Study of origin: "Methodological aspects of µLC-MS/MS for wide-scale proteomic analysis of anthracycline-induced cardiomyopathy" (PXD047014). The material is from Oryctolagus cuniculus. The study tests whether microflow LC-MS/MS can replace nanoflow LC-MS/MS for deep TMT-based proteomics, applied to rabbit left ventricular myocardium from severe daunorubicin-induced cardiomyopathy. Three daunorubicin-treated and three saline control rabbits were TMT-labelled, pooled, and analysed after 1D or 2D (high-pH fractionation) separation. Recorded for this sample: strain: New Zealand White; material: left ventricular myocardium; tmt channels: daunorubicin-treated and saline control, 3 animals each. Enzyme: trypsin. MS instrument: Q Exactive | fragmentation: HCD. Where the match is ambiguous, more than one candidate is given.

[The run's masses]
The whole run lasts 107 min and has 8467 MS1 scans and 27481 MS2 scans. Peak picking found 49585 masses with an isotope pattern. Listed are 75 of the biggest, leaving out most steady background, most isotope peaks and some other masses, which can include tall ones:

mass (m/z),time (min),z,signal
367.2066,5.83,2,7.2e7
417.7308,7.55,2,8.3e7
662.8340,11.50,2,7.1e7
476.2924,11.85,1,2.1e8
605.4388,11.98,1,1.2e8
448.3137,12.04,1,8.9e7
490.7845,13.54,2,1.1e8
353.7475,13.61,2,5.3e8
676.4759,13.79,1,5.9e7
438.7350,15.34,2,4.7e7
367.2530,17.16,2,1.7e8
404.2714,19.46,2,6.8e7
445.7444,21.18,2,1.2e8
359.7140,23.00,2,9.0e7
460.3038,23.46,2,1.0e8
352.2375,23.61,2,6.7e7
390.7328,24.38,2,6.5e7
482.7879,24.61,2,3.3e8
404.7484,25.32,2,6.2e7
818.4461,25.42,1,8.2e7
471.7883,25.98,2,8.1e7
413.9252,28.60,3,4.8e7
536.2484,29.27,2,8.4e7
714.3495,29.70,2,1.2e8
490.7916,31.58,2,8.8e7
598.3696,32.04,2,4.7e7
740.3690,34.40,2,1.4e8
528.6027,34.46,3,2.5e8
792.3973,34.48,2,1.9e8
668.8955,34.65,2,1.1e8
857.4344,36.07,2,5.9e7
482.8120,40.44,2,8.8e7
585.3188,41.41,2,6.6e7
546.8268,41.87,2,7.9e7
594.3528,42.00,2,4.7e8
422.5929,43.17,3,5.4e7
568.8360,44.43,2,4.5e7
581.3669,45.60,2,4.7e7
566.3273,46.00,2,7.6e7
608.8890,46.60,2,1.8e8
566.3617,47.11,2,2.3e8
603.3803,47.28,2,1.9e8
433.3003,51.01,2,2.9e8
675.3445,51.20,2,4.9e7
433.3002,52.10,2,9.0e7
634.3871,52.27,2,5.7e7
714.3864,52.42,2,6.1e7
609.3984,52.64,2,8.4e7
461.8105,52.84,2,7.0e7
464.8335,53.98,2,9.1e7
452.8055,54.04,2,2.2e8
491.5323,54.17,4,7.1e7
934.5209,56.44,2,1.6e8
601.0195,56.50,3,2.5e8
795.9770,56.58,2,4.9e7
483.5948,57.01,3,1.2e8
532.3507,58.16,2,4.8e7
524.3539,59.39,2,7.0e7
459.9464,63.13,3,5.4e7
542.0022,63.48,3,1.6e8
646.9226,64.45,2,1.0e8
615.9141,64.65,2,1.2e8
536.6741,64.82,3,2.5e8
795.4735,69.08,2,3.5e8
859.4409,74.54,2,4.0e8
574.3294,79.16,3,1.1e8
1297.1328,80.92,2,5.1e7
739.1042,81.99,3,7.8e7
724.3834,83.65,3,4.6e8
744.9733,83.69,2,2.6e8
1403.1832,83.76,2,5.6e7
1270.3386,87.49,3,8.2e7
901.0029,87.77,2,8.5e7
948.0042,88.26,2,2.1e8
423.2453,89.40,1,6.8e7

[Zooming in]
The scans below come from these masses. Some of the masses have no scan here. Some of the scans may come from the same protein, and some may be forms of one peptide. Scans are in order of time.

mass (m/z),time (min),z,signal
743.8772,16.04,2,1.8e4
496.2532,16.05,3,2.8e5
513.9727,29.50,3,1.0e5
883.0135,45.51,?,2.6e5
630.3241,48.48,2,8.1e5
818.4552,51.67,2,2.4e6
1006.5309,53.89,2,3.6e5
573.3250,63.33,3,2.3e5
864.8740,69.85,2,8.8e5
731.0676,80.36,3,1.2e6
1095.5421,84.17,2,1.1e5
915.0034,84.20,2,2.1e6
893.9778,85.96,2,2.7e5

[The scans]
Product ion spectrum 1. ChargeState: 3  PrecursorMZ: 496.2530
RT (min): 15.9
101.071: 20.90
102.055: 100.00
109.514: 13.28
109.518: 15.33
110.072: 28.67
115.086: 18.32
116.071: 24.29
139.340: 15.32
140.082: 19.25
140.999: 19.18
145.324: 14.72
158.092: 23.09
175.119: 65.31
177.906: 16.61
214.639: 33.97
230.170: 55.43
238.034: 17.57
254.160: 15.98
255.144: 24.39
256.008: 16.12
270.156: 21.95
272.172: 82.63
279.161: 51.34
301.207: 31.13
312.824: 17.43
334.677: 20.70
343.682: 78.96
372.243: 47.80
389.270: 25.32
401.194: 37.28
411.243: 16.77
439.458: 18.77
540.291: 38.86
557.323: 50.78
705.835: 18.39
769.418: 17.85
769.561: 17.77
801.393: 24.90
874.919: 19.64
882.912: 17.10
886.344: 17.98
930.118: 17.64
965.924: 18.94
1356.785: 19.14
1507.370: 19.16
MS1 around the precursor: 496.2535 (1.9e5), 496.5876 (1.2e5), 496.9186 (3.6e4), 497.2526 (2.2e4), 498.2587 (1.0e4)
Ions assigned: 101.071 = imm Q | 102.055 = imm E | 158.092 = y1-NH3 | 175.119 = y1 | 214.639 = y3++ | 230.170 = cleaved tag | 254.160 = y2-H2O | 255.144 = y2-NH3 | 270.156 = y4-H2O++ | 272.172 = y2 | 279.161 = y4++ | 301.207 = b1 | 334.677 = y5-H2O++ | 343.682 = y5++ | 372.243 = b2 | 401.194 = y6++ | 411.243 = y3-NH3 | 557.323 = b4 | 801.393 = b6
ID: (+229.16)-AAQGEDEERPR
Match confidence: 99%
Next best: none found
Source protein: Histidine kinase/HSP90-like ATPase domain-containing protein (G1T139)

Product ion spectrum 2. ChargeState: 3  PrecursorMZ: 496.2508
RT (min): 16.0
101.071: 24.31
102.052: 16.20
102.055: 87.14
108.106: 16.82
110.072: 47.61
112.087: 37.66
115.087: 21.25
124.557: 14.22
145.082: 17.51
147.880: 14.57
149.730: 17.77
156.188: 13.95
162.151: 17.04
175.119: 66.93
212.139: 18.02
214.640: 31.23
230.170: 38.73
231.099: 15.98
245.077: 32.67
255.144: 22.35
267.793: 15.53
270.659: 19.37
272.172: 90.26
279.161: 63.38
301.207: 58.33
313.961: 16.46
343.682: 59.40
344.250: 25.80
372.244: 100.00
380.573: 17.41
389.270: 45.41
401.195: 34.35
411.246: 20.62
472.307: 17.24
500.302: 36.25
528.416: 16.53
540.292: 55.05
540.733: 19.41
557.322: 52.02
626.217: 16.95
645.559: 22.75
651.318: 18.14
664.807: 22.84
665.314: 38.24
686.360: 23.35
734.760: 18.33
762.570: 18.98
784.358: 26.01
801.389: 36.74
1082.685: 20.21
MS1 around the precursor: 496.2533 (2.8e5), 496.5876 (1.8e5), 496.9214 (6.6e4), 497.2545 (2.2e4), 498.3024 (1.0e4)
Same precursor as scan 1 and at about the same time. The peaks in common include that scan's b4, b6, y1, y2, y3++, y4++, y5++ and y6++.
Ions assigned: 101.071 = imm Q | 102.055 = imm E | 112.087 = imm R-NH3 | 175.119 = y1 | 214.640 = y3++ | 230.170 = cleaved tag | 245.077 = ED internal | 255.144 = y2-NH3 | 272.172 = y2 | 279.161 = y4++ | 301.207 = b1 | 343.682 = y5++ | 344.250 = a2 | 372.244 = b2 | 401.195 = y6++ | 411.246 = y3-NH3 | 472.307 = a3 | 500.302 = b3 | 540.292 = b4-NH3 | 557.322 = b4 | 686.360 = b5 | 801.389 = b6
ID: (+229.16)-AAQGEDEERPR
Match confidence: 90%
Next best: none found
Source protein: Histidine kinase/HSP90-like ATPase domain-containing protein (G1T139)

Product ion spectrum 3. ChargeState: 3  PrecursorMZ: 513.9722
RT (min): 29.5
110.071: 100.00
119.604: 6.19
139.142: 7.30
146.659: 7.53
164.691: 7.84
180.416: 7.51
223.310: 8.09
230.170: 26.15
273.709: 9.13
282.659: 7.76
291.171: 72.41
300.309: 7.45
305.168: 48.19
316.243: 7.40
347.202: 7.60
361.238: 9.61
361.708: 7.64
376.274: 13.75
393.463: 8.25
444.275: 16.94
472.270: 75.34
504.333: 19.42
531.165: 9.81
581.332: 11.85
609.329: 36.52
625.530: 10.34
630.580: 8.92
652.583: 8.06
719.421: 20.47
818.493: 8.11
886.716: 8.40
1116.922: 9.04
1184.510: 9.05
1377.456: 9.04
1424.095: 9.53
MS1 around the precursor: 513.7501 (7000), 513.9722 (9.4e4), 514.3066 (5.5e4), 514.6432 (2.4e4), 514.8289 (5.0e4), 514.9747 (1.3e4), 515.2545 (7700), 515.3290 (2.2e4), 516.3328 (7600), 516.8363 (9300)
Ions assigned: 110.071 = imm H | 230.170 = cleaved tag | 305.168 = b3++ | 361.708 = b4++ | 376.274 = y1 | 444.275 = a2 | 472.270 = b2 | 504.333 = y2 | 581.332 = a3 | 609.329 = b3 | 719.421 = y4 | 818.493 = y5
ID: (+229.16)-NQHLVSQQK(+229.16)
Match confidence: 99%
Next best: none found
Source protein: Nucleoprotein TPR (TPR, G1T2Y5)

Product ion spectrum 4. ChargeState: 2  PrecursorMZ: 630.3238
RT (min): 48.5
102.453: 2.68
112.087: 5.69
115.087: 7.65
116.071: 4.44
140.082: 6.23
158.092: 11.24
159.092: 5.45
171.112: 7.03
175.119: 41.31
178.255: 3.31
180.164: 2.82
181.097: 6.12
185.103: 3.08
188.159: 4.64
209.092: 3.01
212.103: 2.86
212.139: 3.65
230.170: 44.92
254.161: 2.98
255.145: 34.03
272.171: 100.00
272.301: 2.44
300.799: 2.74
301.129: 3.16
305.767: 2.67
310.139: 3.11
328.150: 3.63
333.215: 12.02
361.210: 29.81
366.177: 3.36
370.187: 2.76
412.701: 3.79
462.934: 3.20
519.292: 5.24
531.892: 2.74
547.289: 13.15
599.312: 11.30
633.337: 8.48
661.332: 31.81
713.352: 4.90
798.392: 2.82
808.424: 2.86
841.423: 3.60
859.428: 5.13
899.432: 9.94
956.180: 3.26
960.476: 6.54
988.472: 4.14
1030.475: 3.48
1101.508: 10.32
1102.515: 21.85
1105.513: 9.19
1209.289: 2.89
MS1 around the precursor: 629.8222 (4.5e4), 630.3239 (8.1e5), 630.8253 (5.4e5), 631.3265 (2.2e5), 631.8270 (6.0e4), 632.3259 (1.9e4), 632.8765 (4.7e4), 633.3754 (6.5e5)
Ions assigned: 112.087 = imm R-NH3 | 158.092 = y1-NH3 | 159.092 = imm W | 175.119 = y1 | 212.103 = NP internal | 230.170 = cleaved tag | 254.161 = y2-H2O | 255.145 = y2-NH3 | 272.171 = y2 | 301.129 = WN internal | 310.139 = PTE-H2O internal | 328.150 = PTE internal | 333.215 = a1 | 361.210 = b1 | 519.292 = a2 | 547.289 = b2 | 599.312 = y5 | 633.337 = a3 | 661.332 = b3 | 713.352 = y6 | 841.423 = b5-H2O | 859.428 = b5 | 899.432 = y7 | 960.476 = a6 | 988.472 = b6
ID: (+229.16)-MWNPTEPR
Match confidence: 99%
Next best: none found
Source protein: Transmembrane protein 143 (TMEM143, A0A5F9CHD5)

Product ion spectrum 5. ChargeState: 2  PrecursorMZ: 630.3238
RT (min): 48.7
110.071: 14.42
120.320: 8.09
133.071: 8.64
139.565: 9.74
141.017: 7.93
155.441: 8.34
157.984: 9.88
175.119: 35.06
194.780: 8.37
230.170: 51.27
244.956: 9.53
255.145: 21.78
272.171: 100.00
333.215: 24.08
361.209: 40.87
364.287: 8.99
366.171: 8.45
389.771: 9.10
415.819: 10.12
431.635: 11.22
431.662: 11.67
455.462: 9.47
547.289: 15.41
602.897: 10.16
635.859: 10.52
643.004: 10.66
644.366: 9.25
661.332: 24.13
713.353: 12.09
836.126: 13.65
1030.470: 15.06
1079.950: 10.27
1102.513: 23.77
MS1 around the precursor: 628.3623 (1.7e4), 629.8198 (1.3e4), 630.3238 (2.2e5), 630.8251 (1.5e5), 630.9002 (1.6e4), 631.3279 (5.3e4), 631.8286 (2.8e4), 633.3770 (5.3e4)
Same precursor as scan 4 and at about the same time. Shared peaks include that scan's b1, b2, b3, y1, y2 and y6.
Ions assigned: 175.119 = y1 | 230.170 = cleaved tag | 255.145 = y2-NH3 | 272.171 = y2 | 333.215 = a1 | 361.209 = b1 | 547.289 = b2 | 661.332 = b3 | 713.353 = y6
ID: (+229.16)-MWNPTEPR
Match confidence: 95%
Next best: none found
Source protein: Transmembrane protein 143 (TMEM143, A0A5F9CHD5)

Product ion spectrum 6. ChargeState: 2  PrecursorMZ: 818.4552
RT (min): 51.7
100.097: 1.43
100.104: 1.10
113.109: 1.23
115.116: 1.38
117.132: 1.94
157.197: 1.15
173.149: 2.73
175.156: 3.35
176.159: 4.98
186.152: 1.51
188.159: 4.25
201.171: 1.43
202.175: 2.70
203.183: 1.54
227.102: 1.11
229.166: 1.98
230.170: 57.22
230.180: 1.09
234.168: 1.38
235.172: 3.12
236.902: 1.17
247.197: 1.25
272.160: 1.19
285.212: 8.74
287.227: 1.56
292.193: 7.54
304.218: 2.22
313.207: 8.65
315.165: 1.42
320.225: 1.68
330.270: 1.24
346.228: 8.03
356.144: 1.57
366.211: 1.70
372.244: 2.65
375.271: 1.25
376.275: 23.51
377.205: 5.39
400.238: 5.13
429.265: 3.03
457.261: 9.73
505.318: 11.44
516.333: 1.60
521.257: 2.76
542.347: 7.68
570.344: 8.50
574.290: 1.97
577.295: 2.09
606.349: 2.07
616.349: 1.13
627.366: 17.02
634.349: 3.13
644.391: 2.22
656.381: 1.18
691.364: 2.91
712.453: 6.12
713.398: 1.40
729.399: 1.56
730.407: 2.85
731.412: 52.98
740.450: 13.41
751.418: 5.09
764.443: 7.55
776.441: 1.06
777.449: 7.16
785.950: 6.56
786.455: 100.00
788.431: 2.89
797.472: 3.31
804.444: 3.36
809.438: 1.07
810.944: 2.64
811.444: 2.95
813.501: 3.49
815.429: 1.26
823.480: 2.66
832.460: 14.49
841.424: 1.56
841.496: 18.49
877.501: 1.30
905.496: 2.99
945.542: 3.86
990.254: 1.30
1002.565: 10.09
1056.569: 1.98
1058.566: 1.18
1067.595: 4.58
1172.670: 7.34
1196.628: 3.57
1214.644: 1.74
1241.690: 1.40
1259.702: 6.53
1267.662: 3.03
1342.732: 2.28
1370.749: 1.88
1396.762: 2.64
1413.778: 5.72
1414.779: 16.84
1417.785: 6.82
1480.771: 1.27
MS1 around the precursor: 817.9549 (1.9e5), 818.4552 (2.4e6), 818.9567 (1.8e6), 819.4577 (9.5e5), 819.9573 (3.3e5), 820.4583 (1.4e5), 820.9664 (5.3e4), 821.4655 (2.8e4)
Ions assigned: 230.170 = cleaved tag | 272.160 = GLT internal | 315.165 = SGLG internal | 356.144 = PEE internal | 376.275 = y1 | 377.205 = b1 | 400.238 = b2-CH4SO | 457.261 = b3-CH4SO | 505.318 = y2 | 521.257 = b3 | 570.344 = b4-CH4SO | 606.349 = a4 | 616.349 = y3-H2O | 627.366 = b5-CH4SO | 634.349 = b4 | 691.364 = b5 | 713.398 = y4-H2O | 731.412 = y4 | 740.450 = b6-CH4SO | 786.455 = precursor-CH4SO++ | 804.444 = b6 | 815.429 = y5-NH3 | 832.460 = y5 | 841.496 = b7-CH4SO | 877.501 = a7 | 905.496 = b7 | 945.542 = y6 | 1067.595 = b9-CH4SO | 1172.670 = y9 | 1196.628 = b10-CH4SO | 1241.690 = y10-H2O | 1259.702 = y10
ID: (+229.16)-M(+15.99)SGLGLTPEEK(+229.16)
Match confidence: 99%
Next best: none found
Source protein: Apoptosis-inducing factor 1, mitochondrial (AIFM1, G1SIM3)

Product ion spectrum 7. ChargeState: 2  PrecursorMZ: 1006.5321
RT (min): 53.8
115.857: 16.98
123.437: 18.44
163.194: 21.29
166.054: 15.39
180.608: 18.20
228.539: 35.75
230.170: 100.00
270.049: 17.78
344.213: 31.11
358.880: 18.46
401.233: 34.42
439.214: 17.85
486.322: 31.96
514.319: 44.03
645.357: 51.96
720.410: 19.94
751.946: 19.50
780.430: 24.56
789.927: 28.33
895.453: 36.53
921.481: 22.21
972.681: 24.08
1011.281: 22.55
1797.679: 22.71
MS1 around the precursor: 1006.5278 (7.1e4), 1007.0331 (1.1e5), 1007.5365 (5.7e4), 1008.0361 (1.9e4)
Ions assigned: 230.170 = cleaved tag | 344.213 = b1 | 401.233 = b2 | 486.322 = a3 | 514.319 = b3 | 645.357 = b4 | 720.410 = y4 | 895.453 = b6 | 921.481 = y6
ID: (+229.16)-NGIMYSPVSNTNEK(+229.16)
Match confidence: 99%
Next best: none found
Source protein: Alpha-2-macroglobulin (A2M, G1SQ70)

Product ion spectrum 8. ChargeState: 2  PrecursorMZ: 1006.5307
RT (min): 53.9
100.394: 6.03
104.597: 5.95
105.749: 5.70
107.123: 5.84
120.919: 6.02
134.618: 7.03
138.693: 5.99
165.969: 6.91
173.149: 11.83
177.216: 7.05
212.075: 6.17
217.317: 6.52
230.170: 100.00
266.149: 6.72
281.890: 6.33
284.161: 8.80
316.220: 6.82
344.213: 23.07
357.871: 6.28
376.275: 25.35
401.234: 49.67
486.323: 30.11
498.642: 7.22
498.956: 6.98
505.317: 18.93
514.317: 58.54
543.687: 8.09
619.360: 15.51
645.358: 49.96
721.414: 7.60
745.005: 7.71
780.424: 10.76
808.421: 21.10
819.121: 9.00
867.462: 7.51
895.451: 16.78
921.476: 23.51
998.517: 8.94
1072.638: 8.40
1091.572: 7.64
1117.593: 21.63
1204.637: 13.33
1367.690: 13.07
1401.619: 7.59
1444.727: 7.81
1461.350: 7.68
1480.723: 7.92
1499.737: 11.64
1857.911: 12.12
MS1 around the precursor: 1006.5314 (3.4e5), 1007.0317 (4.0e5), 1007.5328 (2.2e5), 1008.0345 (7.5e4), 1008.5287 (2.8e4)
Same precursor as scan 7 and at about the same time. Shared peaks include that scan's b1, b2, b3, b4, b6 and y6.
Ions assigned: 230.170 = cleaved tag | 266.149 = SPV-H2O internal | 284.161 = SPV internal | 316.220 = a1 | 344.213 = b1 | 376.275 = y1 | 401.234 = b2 | 486.323 = a3 | 505.317 = y2 | 514.317 = b3 | 619.360 = y3 | 645.358 = b4 | 780.424 = a5 | 808.421 = b5 | 867.462 = a6 | 895.451 = b6 | 921.476 = y6 | 1091.572 = b8 | 1117.593 = y8 | 1204.637 = y9 | 1367.690 = y10 | 1480.723 = y11-H2O
ID: (+229.16)-NGIMYSPVSNTNEK(+229.16)
Match confidence: 99%
Next best: none found
Source protein: Alpha-2-macroglobulin (A2M, G1SQ70)

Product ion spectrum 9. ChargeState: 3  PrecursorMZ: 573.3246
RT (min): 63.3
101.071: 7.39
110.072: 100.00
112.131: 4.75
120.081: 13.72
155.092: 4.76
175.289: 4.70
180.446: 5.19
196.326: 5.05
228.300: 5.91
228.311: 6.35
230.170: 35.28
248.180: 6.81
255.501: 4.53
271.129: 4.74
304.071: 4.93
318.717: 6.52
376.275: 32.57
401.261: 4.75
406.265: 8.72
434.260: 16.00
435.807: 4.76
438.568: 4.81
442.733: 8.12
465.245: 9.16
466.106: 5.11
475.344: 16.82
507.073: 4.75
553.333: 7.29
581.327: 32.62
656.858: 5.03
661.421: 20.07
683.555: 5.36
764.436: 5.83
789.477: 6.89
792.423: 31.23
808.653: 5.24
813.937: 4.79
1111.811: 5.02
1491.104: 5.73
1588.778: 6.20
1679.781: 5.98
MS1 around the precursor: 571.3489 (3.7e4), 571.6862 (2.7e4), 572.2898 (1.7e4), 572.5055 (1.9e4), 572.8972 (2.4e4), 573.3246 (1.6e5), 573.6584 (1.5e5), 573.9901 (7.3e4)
Ions assigned: 101.071 = imm Q | 110.072 = imm H | 120.081 = imm F | 230.170 = cleaved tag | 376.275 = y1 | 406.265 = a2 | 434.260 = b2 | 465.245 = b6++ | 475.344 = y2 | 553.333 = a3 | 581.327 = b3 | 661.421 = y3 | 789.477 = y4 | 792.423 = b5
ID: (+229.16)-GFFPNHQWVK(+229.16)
Match confidence: 99%
Next best: none found
Source protein: protein-tyrosine-phosphatase (PTPN1, G1SVI1)

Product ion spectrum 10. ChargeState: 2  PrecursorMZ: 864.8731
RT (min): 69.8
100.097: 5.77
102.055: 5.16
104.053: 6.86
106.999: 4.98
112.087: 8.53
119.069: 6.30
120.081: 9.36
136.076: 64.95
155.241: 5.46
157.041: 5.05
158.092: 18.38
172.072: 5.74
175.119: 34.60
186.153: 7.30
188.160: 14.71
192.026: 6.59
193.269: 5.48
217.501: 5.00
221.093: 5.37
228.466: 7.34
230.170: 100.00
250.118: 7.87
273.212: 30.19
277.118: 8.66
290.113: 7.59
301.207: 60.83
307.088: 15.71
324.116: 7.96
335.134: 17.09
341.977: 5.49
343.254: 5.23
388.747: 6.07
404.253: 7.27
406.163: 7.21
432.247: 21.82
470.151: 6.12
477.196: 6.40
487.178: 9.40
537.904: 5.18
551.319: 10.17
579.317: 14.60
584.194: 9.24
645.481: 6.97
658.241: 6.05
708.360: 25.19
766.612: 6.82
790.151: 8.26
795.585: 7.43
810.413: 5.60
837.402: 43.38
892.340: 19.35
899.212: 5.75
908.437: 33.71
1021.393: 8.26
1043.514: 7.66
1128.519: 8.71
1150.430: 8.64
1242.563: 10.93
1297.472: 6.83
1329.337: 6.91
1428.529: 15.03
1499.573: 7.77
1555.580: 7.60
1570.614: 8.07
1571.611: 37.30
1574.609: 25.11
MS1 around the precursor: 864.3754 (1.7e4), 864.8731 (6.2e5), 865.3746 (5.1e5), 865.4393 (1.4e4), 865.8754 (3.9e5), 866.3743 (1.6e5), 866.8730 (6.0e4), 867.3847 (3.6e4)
Ions assigned: 102.055 = imm E | 104.053 = imm M | 112.087 = imm R-NH3 | 120.081 = imm F | 136.076 = imm Y | 158.092 = y1-NH3 | 172.072 = GN internal | 175.119 = y1 | 221.093 = YG internal | 230.170 = cleaved tag | 273.212 = a1 | 277.118 = FE internal | 301.207 = b1 | 307.088 = y2-NH3 | 324.116 = y2 | 335.134 = YGN internal | 404.253 = a2 | 406.163 = FEE internal | 432.247 = b2 | 470.151 = y3-NH3 | 477.196 = FEEA internal | 487.178 = y3 | 551.319 = a3 | 579.317 = b3 | 584.194 = y4-NH3 | 658.241 = y5 | 708.360 = b4 | 837.402 = b5 | 892.340 = y7 | 908.437 = b6 | 1021.393 = y8 | 1128.519 = b8 | 1150.430 = y9 | 1242.563 = b9 | 1428.529 = y11
ID: (+229.16)-AMFEEAYGNYC(+45.99)R
Match confidence: 99%
Next best: none found
Source protein: Atypical kinase COQ8A, mitochondrial (COQ8A, A0A5F9CPJ6)

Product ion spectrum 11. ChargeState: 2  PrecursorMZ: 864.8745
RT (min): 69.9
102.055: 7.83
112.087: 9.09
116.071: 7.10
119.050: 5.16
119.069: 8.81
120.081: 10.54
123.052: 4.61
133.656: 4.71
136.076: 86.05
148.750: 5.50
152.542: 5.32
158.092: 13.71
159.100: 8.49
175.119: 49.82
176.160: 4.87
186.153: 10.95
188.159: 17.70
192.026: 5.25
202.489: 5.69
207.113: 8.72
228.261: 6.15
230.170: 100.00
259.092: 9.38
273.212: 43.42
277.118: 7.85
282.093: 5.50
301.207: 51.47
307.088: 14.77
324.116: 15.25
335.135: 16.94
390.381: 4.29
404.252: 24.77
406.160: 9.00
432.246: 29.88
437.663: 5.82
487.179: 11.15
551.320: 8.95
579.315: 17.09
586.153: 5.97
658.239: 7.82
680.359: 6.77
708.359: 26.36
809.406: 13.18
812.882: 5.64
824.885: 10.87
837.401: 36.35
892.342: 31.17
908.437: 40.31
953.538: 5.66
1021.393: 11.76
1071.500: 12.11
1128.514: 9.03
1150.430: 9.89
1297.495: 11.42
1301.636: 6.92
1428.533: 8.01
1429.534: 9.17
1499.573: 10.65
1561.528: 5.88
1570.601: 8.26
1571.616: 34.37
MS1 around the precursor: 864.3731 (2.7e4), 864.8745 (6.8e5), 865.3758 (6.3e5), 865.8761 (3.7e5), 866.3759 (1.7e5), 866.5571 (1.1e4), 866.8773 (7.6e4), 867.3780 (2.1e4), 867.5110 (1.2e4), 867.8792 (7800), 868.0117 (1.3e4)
Same precursor as scan 10 and at about the same time. Recurring here: that scan's y1, y2, y3, y5, y7, y8, y9 and y11.
Ions assigned: 102.055 = imm E | 112.087 = imm R-NH3 | 120.081 = imm F | 136.076 = imm Y | 158.092 = y1-NH3 | 175.119 = y1 | 230.170 = cleaved tag | 259.092 = EE internal | 273.212 = a1 | 277.118 = FE internal | 301.207 = b1 | 307.088 = y2-NH3 | 324.116 = y2 | 335.135 = YGN internal | 404.252 = a2 | 406.160 = FEE internal | 432.246 = b2 | 487.179 = y3 | 551.320 = a3 | 579.315 = b3 | 658.239 = y5 | 680.359 = a4 | 708.359 = b4 | 809.406 = a5 | 837.401 = b5 | 892.342 = y7 | 908.437 = b6 | 1021.393 = y8 | 1071.500 = b7 | 1128.514 = b8 | 1150.430 = y9 | 1297.495 = y10 | 1428.533 = y11 | 1429.534 = y11 M+1
ID: (+229.16)-AMFEEAYGNYC(+45.99)R
Match confidence: 99%
Next best: none found
Source protein: Atypical kinase COQ8A, mitochondrial (COQ8A, A0A5F9CPJ6)

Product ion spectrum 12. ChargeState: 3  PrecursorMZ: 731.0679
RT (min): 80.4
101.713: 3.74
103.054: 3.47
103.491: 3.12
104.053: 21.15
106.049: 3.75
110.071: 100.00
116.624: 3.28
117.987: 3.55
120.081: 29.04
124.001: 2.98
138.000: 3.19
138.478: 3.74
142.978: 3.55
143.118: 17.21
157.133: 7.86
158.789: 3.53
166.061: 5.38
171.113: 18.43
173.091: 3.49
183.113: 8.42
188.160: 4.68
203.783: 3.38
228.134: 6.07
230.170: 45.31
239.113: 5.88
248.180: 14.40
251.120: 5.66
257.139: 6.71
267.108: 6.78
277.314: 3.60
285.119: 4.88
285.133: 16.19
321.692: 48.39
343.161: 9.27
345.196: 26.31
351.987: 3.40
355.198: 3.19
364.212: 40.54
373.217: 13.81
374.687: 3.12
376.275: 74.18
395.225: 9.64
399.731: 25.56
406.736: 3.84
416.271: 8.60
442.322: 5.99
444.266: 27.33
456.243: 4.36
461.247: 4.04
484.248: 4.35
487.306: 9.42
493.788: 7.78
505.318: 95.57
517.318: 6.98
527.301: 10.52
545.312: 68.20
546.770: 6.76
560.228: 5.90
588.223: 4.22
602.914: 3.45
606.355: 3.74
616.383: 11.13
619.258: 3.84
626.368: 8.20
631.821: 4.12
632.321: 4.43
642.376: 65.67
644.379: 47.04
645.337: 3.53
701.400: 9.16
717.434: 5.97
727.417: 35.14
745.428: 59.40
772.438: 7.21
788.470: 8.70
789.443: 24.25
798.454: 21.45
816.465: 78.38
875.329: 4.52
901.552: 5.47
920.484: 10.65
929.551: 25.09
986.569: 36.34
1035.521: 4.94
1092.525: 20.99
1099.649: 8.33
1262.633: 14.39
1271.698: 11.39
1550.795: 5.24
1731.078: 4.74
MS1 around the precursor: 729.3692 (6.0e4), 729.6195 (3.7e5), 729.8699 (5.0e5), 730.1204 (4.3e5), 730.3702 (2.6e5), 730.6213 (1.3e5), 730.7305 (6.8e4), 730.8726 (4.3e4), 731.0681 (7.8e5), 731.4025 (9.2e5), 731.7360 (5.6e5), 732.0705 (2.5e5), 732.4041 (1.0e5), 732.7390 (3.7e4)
Ions assigned: 104.053 = imm M | 110.071 = imm H | 120.081 = imm F | 143.118 = IG-CO internal | 171.113 = IG internal | 173.091 = TA internal | 228.134 = GIG internal | 230.170 = cleaved tag | 239.113 = HE-CO internal | 257.139 = FH-CO internal | 267.108 = HE internal | 285.133 = FH internal | 321.692 = y3++ | 343.161 = GIGD internal | 345.196 = b1 | 376.275 = y1 | 395.225 = y4++ | 416.271 = a2 | 444.266 = b2 | 487.306 = y2-H2O | 505.318 = y2 | 517.318 = a3 | 527.301 = b3-H2O | 545.312 = b3 | 546.770 = y7++ | 616.383 = a4 | 626.368 = b4-H2O | 631.821 = y9++ | 632.321 = y9++ M+1 | 642.376 = y3 | 644.379 = b4 | 717.434 = a5 | 727.417 = b5-H2O | 745.428 = b5 | 788.470 = a6 | 789.443 = y4 | 798.454 = b6-H2O | 816.465 = b6 | 901.552 = a7 | 920.484 = y5 | 929.551 = b7 | 986.569 = b8 | 1092.525 = y7 | 1099.649 = b9 | 1262.633 = y9 | 1271.698 = b11
ID: (+229.16)-DVTVTAIGIGDMFHEK(+229.16)
Match confidence: 99%
Next best: none found
Source protein: VWFA domain-containing protein (G1SD89)

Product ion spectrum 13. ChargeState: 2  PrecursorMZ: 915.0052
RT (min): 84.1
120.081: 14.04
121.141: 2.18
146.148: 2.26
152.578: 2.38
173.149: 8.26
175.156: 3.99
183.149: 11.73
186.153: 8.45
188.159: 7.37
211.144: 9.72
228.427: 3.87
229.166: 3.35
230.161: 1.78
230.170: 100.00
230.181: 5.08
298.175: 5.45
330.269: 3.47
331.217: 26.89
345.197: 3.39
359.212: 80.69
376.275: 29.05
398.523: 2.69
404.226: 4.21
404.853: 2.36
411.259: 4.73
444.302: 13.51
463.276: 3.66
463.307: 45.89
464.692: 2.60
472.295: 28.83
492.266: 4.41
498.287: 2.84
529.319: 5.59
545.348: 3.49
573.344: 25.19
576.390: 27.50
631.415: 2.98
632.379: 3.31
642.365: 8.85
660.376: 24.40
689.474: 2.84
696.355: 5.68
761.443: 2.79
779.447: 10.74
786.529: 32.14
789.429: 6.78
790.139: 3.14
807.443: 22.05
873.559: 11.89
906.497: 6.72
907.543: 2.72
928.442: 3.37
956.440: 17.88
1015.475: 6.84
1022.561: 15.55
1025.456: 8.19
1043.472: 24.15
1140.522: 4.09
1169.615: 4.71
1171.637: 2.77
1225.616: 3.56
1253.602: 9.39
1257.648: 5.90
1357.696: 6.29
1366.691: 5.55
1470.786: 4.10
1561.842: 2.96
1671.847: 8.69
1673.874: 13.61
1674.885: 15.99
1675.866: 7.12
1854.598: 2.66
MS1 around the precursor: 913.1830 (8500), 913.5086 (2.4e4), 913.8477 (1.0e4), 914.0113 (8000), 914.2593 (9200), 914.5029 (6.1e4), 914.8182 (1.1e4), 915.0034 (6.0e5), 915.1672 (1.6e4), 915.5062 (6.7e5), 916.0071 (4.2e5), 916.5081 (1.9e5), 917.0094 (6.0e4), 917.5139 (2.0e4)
Ions assigned: 120.081 = imm F | 183.149 = PI-CO internal | 211.144 = PI internal | 230.170 = cleaved tag | 298.175 = SPI internal | 331.217 = a1 | 359.212 = b1 | 376.275 = y1 | 411.259 = SPII internal | 444.302 = a2 | 463.307 = y2 | 472.295 = b2 | 545.348 = a3 | 573.344 = b3 | 576.390 = y3 | 632.379 = a4 | 642.365 = b4-H2O | 660.376 = b4 | 689.474 = y4 | 779.447 = a5 | 786.529 = y5 | 789.429 = b5-H2O | 807.443 = b5 | 873.559 = y6 | 928.442 = a6 | 956.440 = b6 | 1015.475 = a7 | 1022.561 = y7 | 1025.456 = b7-H2O | 1043.472 = b7 | 1140.522 = b8 | 1169.615 = y8 | 1225.616 = a9 | 1253.602 = b9 | 1357.696 = y10 | 1366.691 = b10 | 1470.786 = y11
ID: (+229.16)-ELTSFC(+45.99)SPIISK(+229.16)
Match confidence: 99%
Next best: none found
Source protein: Heat shock 70 kDa protein 4 (HSPA4, G1SV05)

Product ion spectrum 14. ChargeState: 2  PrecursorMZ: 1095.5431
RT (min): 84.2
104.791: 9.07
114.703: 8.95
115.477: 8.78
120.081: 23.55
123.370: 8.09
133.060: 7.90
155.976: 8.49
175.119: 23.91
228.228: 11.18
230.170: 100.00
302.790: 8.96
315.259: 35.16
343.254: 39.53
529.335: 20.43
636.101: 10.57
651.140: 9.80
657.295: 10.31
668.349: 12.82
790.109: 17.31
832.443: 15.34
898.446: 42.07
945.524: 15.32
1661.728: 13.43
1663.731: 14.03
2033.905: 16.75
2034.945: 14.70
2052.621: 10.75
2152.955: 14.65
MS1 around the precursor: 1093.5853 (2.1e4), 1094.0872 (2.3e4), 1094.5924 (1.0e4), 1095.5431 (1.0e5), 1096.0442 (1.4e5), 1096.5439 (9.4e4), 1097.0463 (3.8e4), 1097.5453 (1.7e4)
Ions assigned: 120.081 = imm F | 175.119 = y1 | 230.170 = cleaved tag | 315.259 = a1 | 343.254 = b1 | 529.335 = b2 | 668.349 = y5 | 832.443 = b5 | 898.446 = y7 | 945.524 = b6 | 1661.728 = y14
ID: (+229.16)-LWSSELMTDTEFAFQR
Match confidence: 90%
Next best: none found
Source protein: Beta-hexosaminidase (HEXA, G1SWR0)

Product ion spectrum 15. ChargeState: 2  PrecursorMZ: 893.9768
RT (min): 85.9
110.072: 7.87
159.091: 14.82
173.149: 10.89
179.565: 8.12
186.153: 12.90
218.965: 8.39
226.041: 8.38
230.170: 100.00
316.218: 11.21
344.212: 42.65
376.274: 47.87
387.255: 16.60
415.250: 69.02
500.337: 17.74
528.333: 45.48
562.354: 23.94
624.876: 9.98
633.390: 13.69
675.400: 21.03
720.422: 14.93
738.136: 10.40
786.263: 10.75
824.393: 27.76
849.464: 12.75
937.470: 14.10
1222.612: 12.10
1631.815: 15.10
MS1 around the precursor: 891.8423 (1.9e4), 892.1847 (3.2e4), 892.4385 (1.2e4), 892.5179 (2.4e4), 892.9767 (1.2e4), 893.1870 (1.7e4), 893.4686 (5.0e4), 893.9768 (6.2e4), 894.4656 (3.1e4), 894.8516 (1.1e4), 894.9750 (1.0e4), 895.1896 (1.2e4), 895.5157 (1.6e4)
Ions assigned: 159.091 = imm W | 230.170 = cleaved tag | 316.218 = a1 | 344.212 = b1 | 376.274 = y1 | 387.255 = a2 | 415.250 = b2 | 500.337 = a3 | 528.333 = b3 | 562.354 = y2 | 633.390 = y3 | 675.400 = b4 | 720.422 = y4 | 824.393 = b5 | 849.464 = y5
ID: (+229.16)-NALFC(+45.99)LESAWK(+229.16) selected as M+1
Match confidence: 99%
Next best: none found
Source protein: Alpha-2-macroglobulin (A2M, G1SQ70)

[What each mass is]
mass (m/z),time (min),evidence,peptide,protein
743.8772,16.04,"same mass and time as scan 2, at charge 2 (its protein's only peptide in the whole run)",(+229.16)-AAQGEDEERPR,Histidine kinase/HSP90-like ATPase domain-containing protein (G1T139) (rests on one peptide)
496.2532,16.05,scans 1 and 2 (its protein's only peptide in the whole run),(+229.16)-AAQGEDEERPR,Histidine kinase/HSP90-like ATPase domain-containing protein (G1T139) (rests on one peptide)
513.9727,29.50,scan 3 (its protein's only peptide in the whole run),(+229.16)-NQHLVSQQK(+229.16),TPR (rests on one peptide)
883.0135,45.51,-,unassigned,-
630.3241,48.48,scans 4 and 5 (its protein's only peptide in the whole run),(+229.16)-MWNPTEPR,TMEM143 (rests on one peptide)
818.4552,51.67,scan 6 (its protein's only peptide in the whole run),(+229.16)-M(+15.99)SGLGLTPEEK(+229.16),AIFM1 (rests on one peptide)
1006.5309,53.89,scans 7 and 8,(+229.16)-NGIMYSPVSNTNEK(+229.16),A2M
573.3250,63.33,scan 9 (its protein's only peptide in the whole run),(+229.16)-GFFPNHQWVK(+229.16),PTPN1 (rests on one peptide)
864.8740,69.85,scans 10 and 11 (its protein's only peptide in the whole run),(+229.16)-AMFEEAYGNYC(+45.99)R,COQ8A (rests on one peptide)
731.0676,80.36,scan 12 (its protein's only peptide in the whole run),(+229.16)-DVTVTAIGIGDMFHEK(+229.16),VWFA domain-containing protein (G1SD89) (rests on one peptide)
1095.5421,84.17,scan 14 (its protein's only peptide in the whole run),(+229.16)-LWSSELMTDTEFAFQR,HEXA (rests on one peptide)
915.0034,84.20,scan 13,(+229.16)-ELTSFC(+45.99)SPIISK(+229.16),HSPA4
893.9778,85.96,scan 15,(+229.16)-NALFC(+45.99)LESAWK(+229.16) selected as M+1,A2M

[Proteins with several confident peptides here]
- Scans 7, 8 and 15: 2 peptides of Alpha-2-macroglobulin (A2M, G1SQ70). These scans cover residues 652-665 and 1121-1131 of its 1467 residues.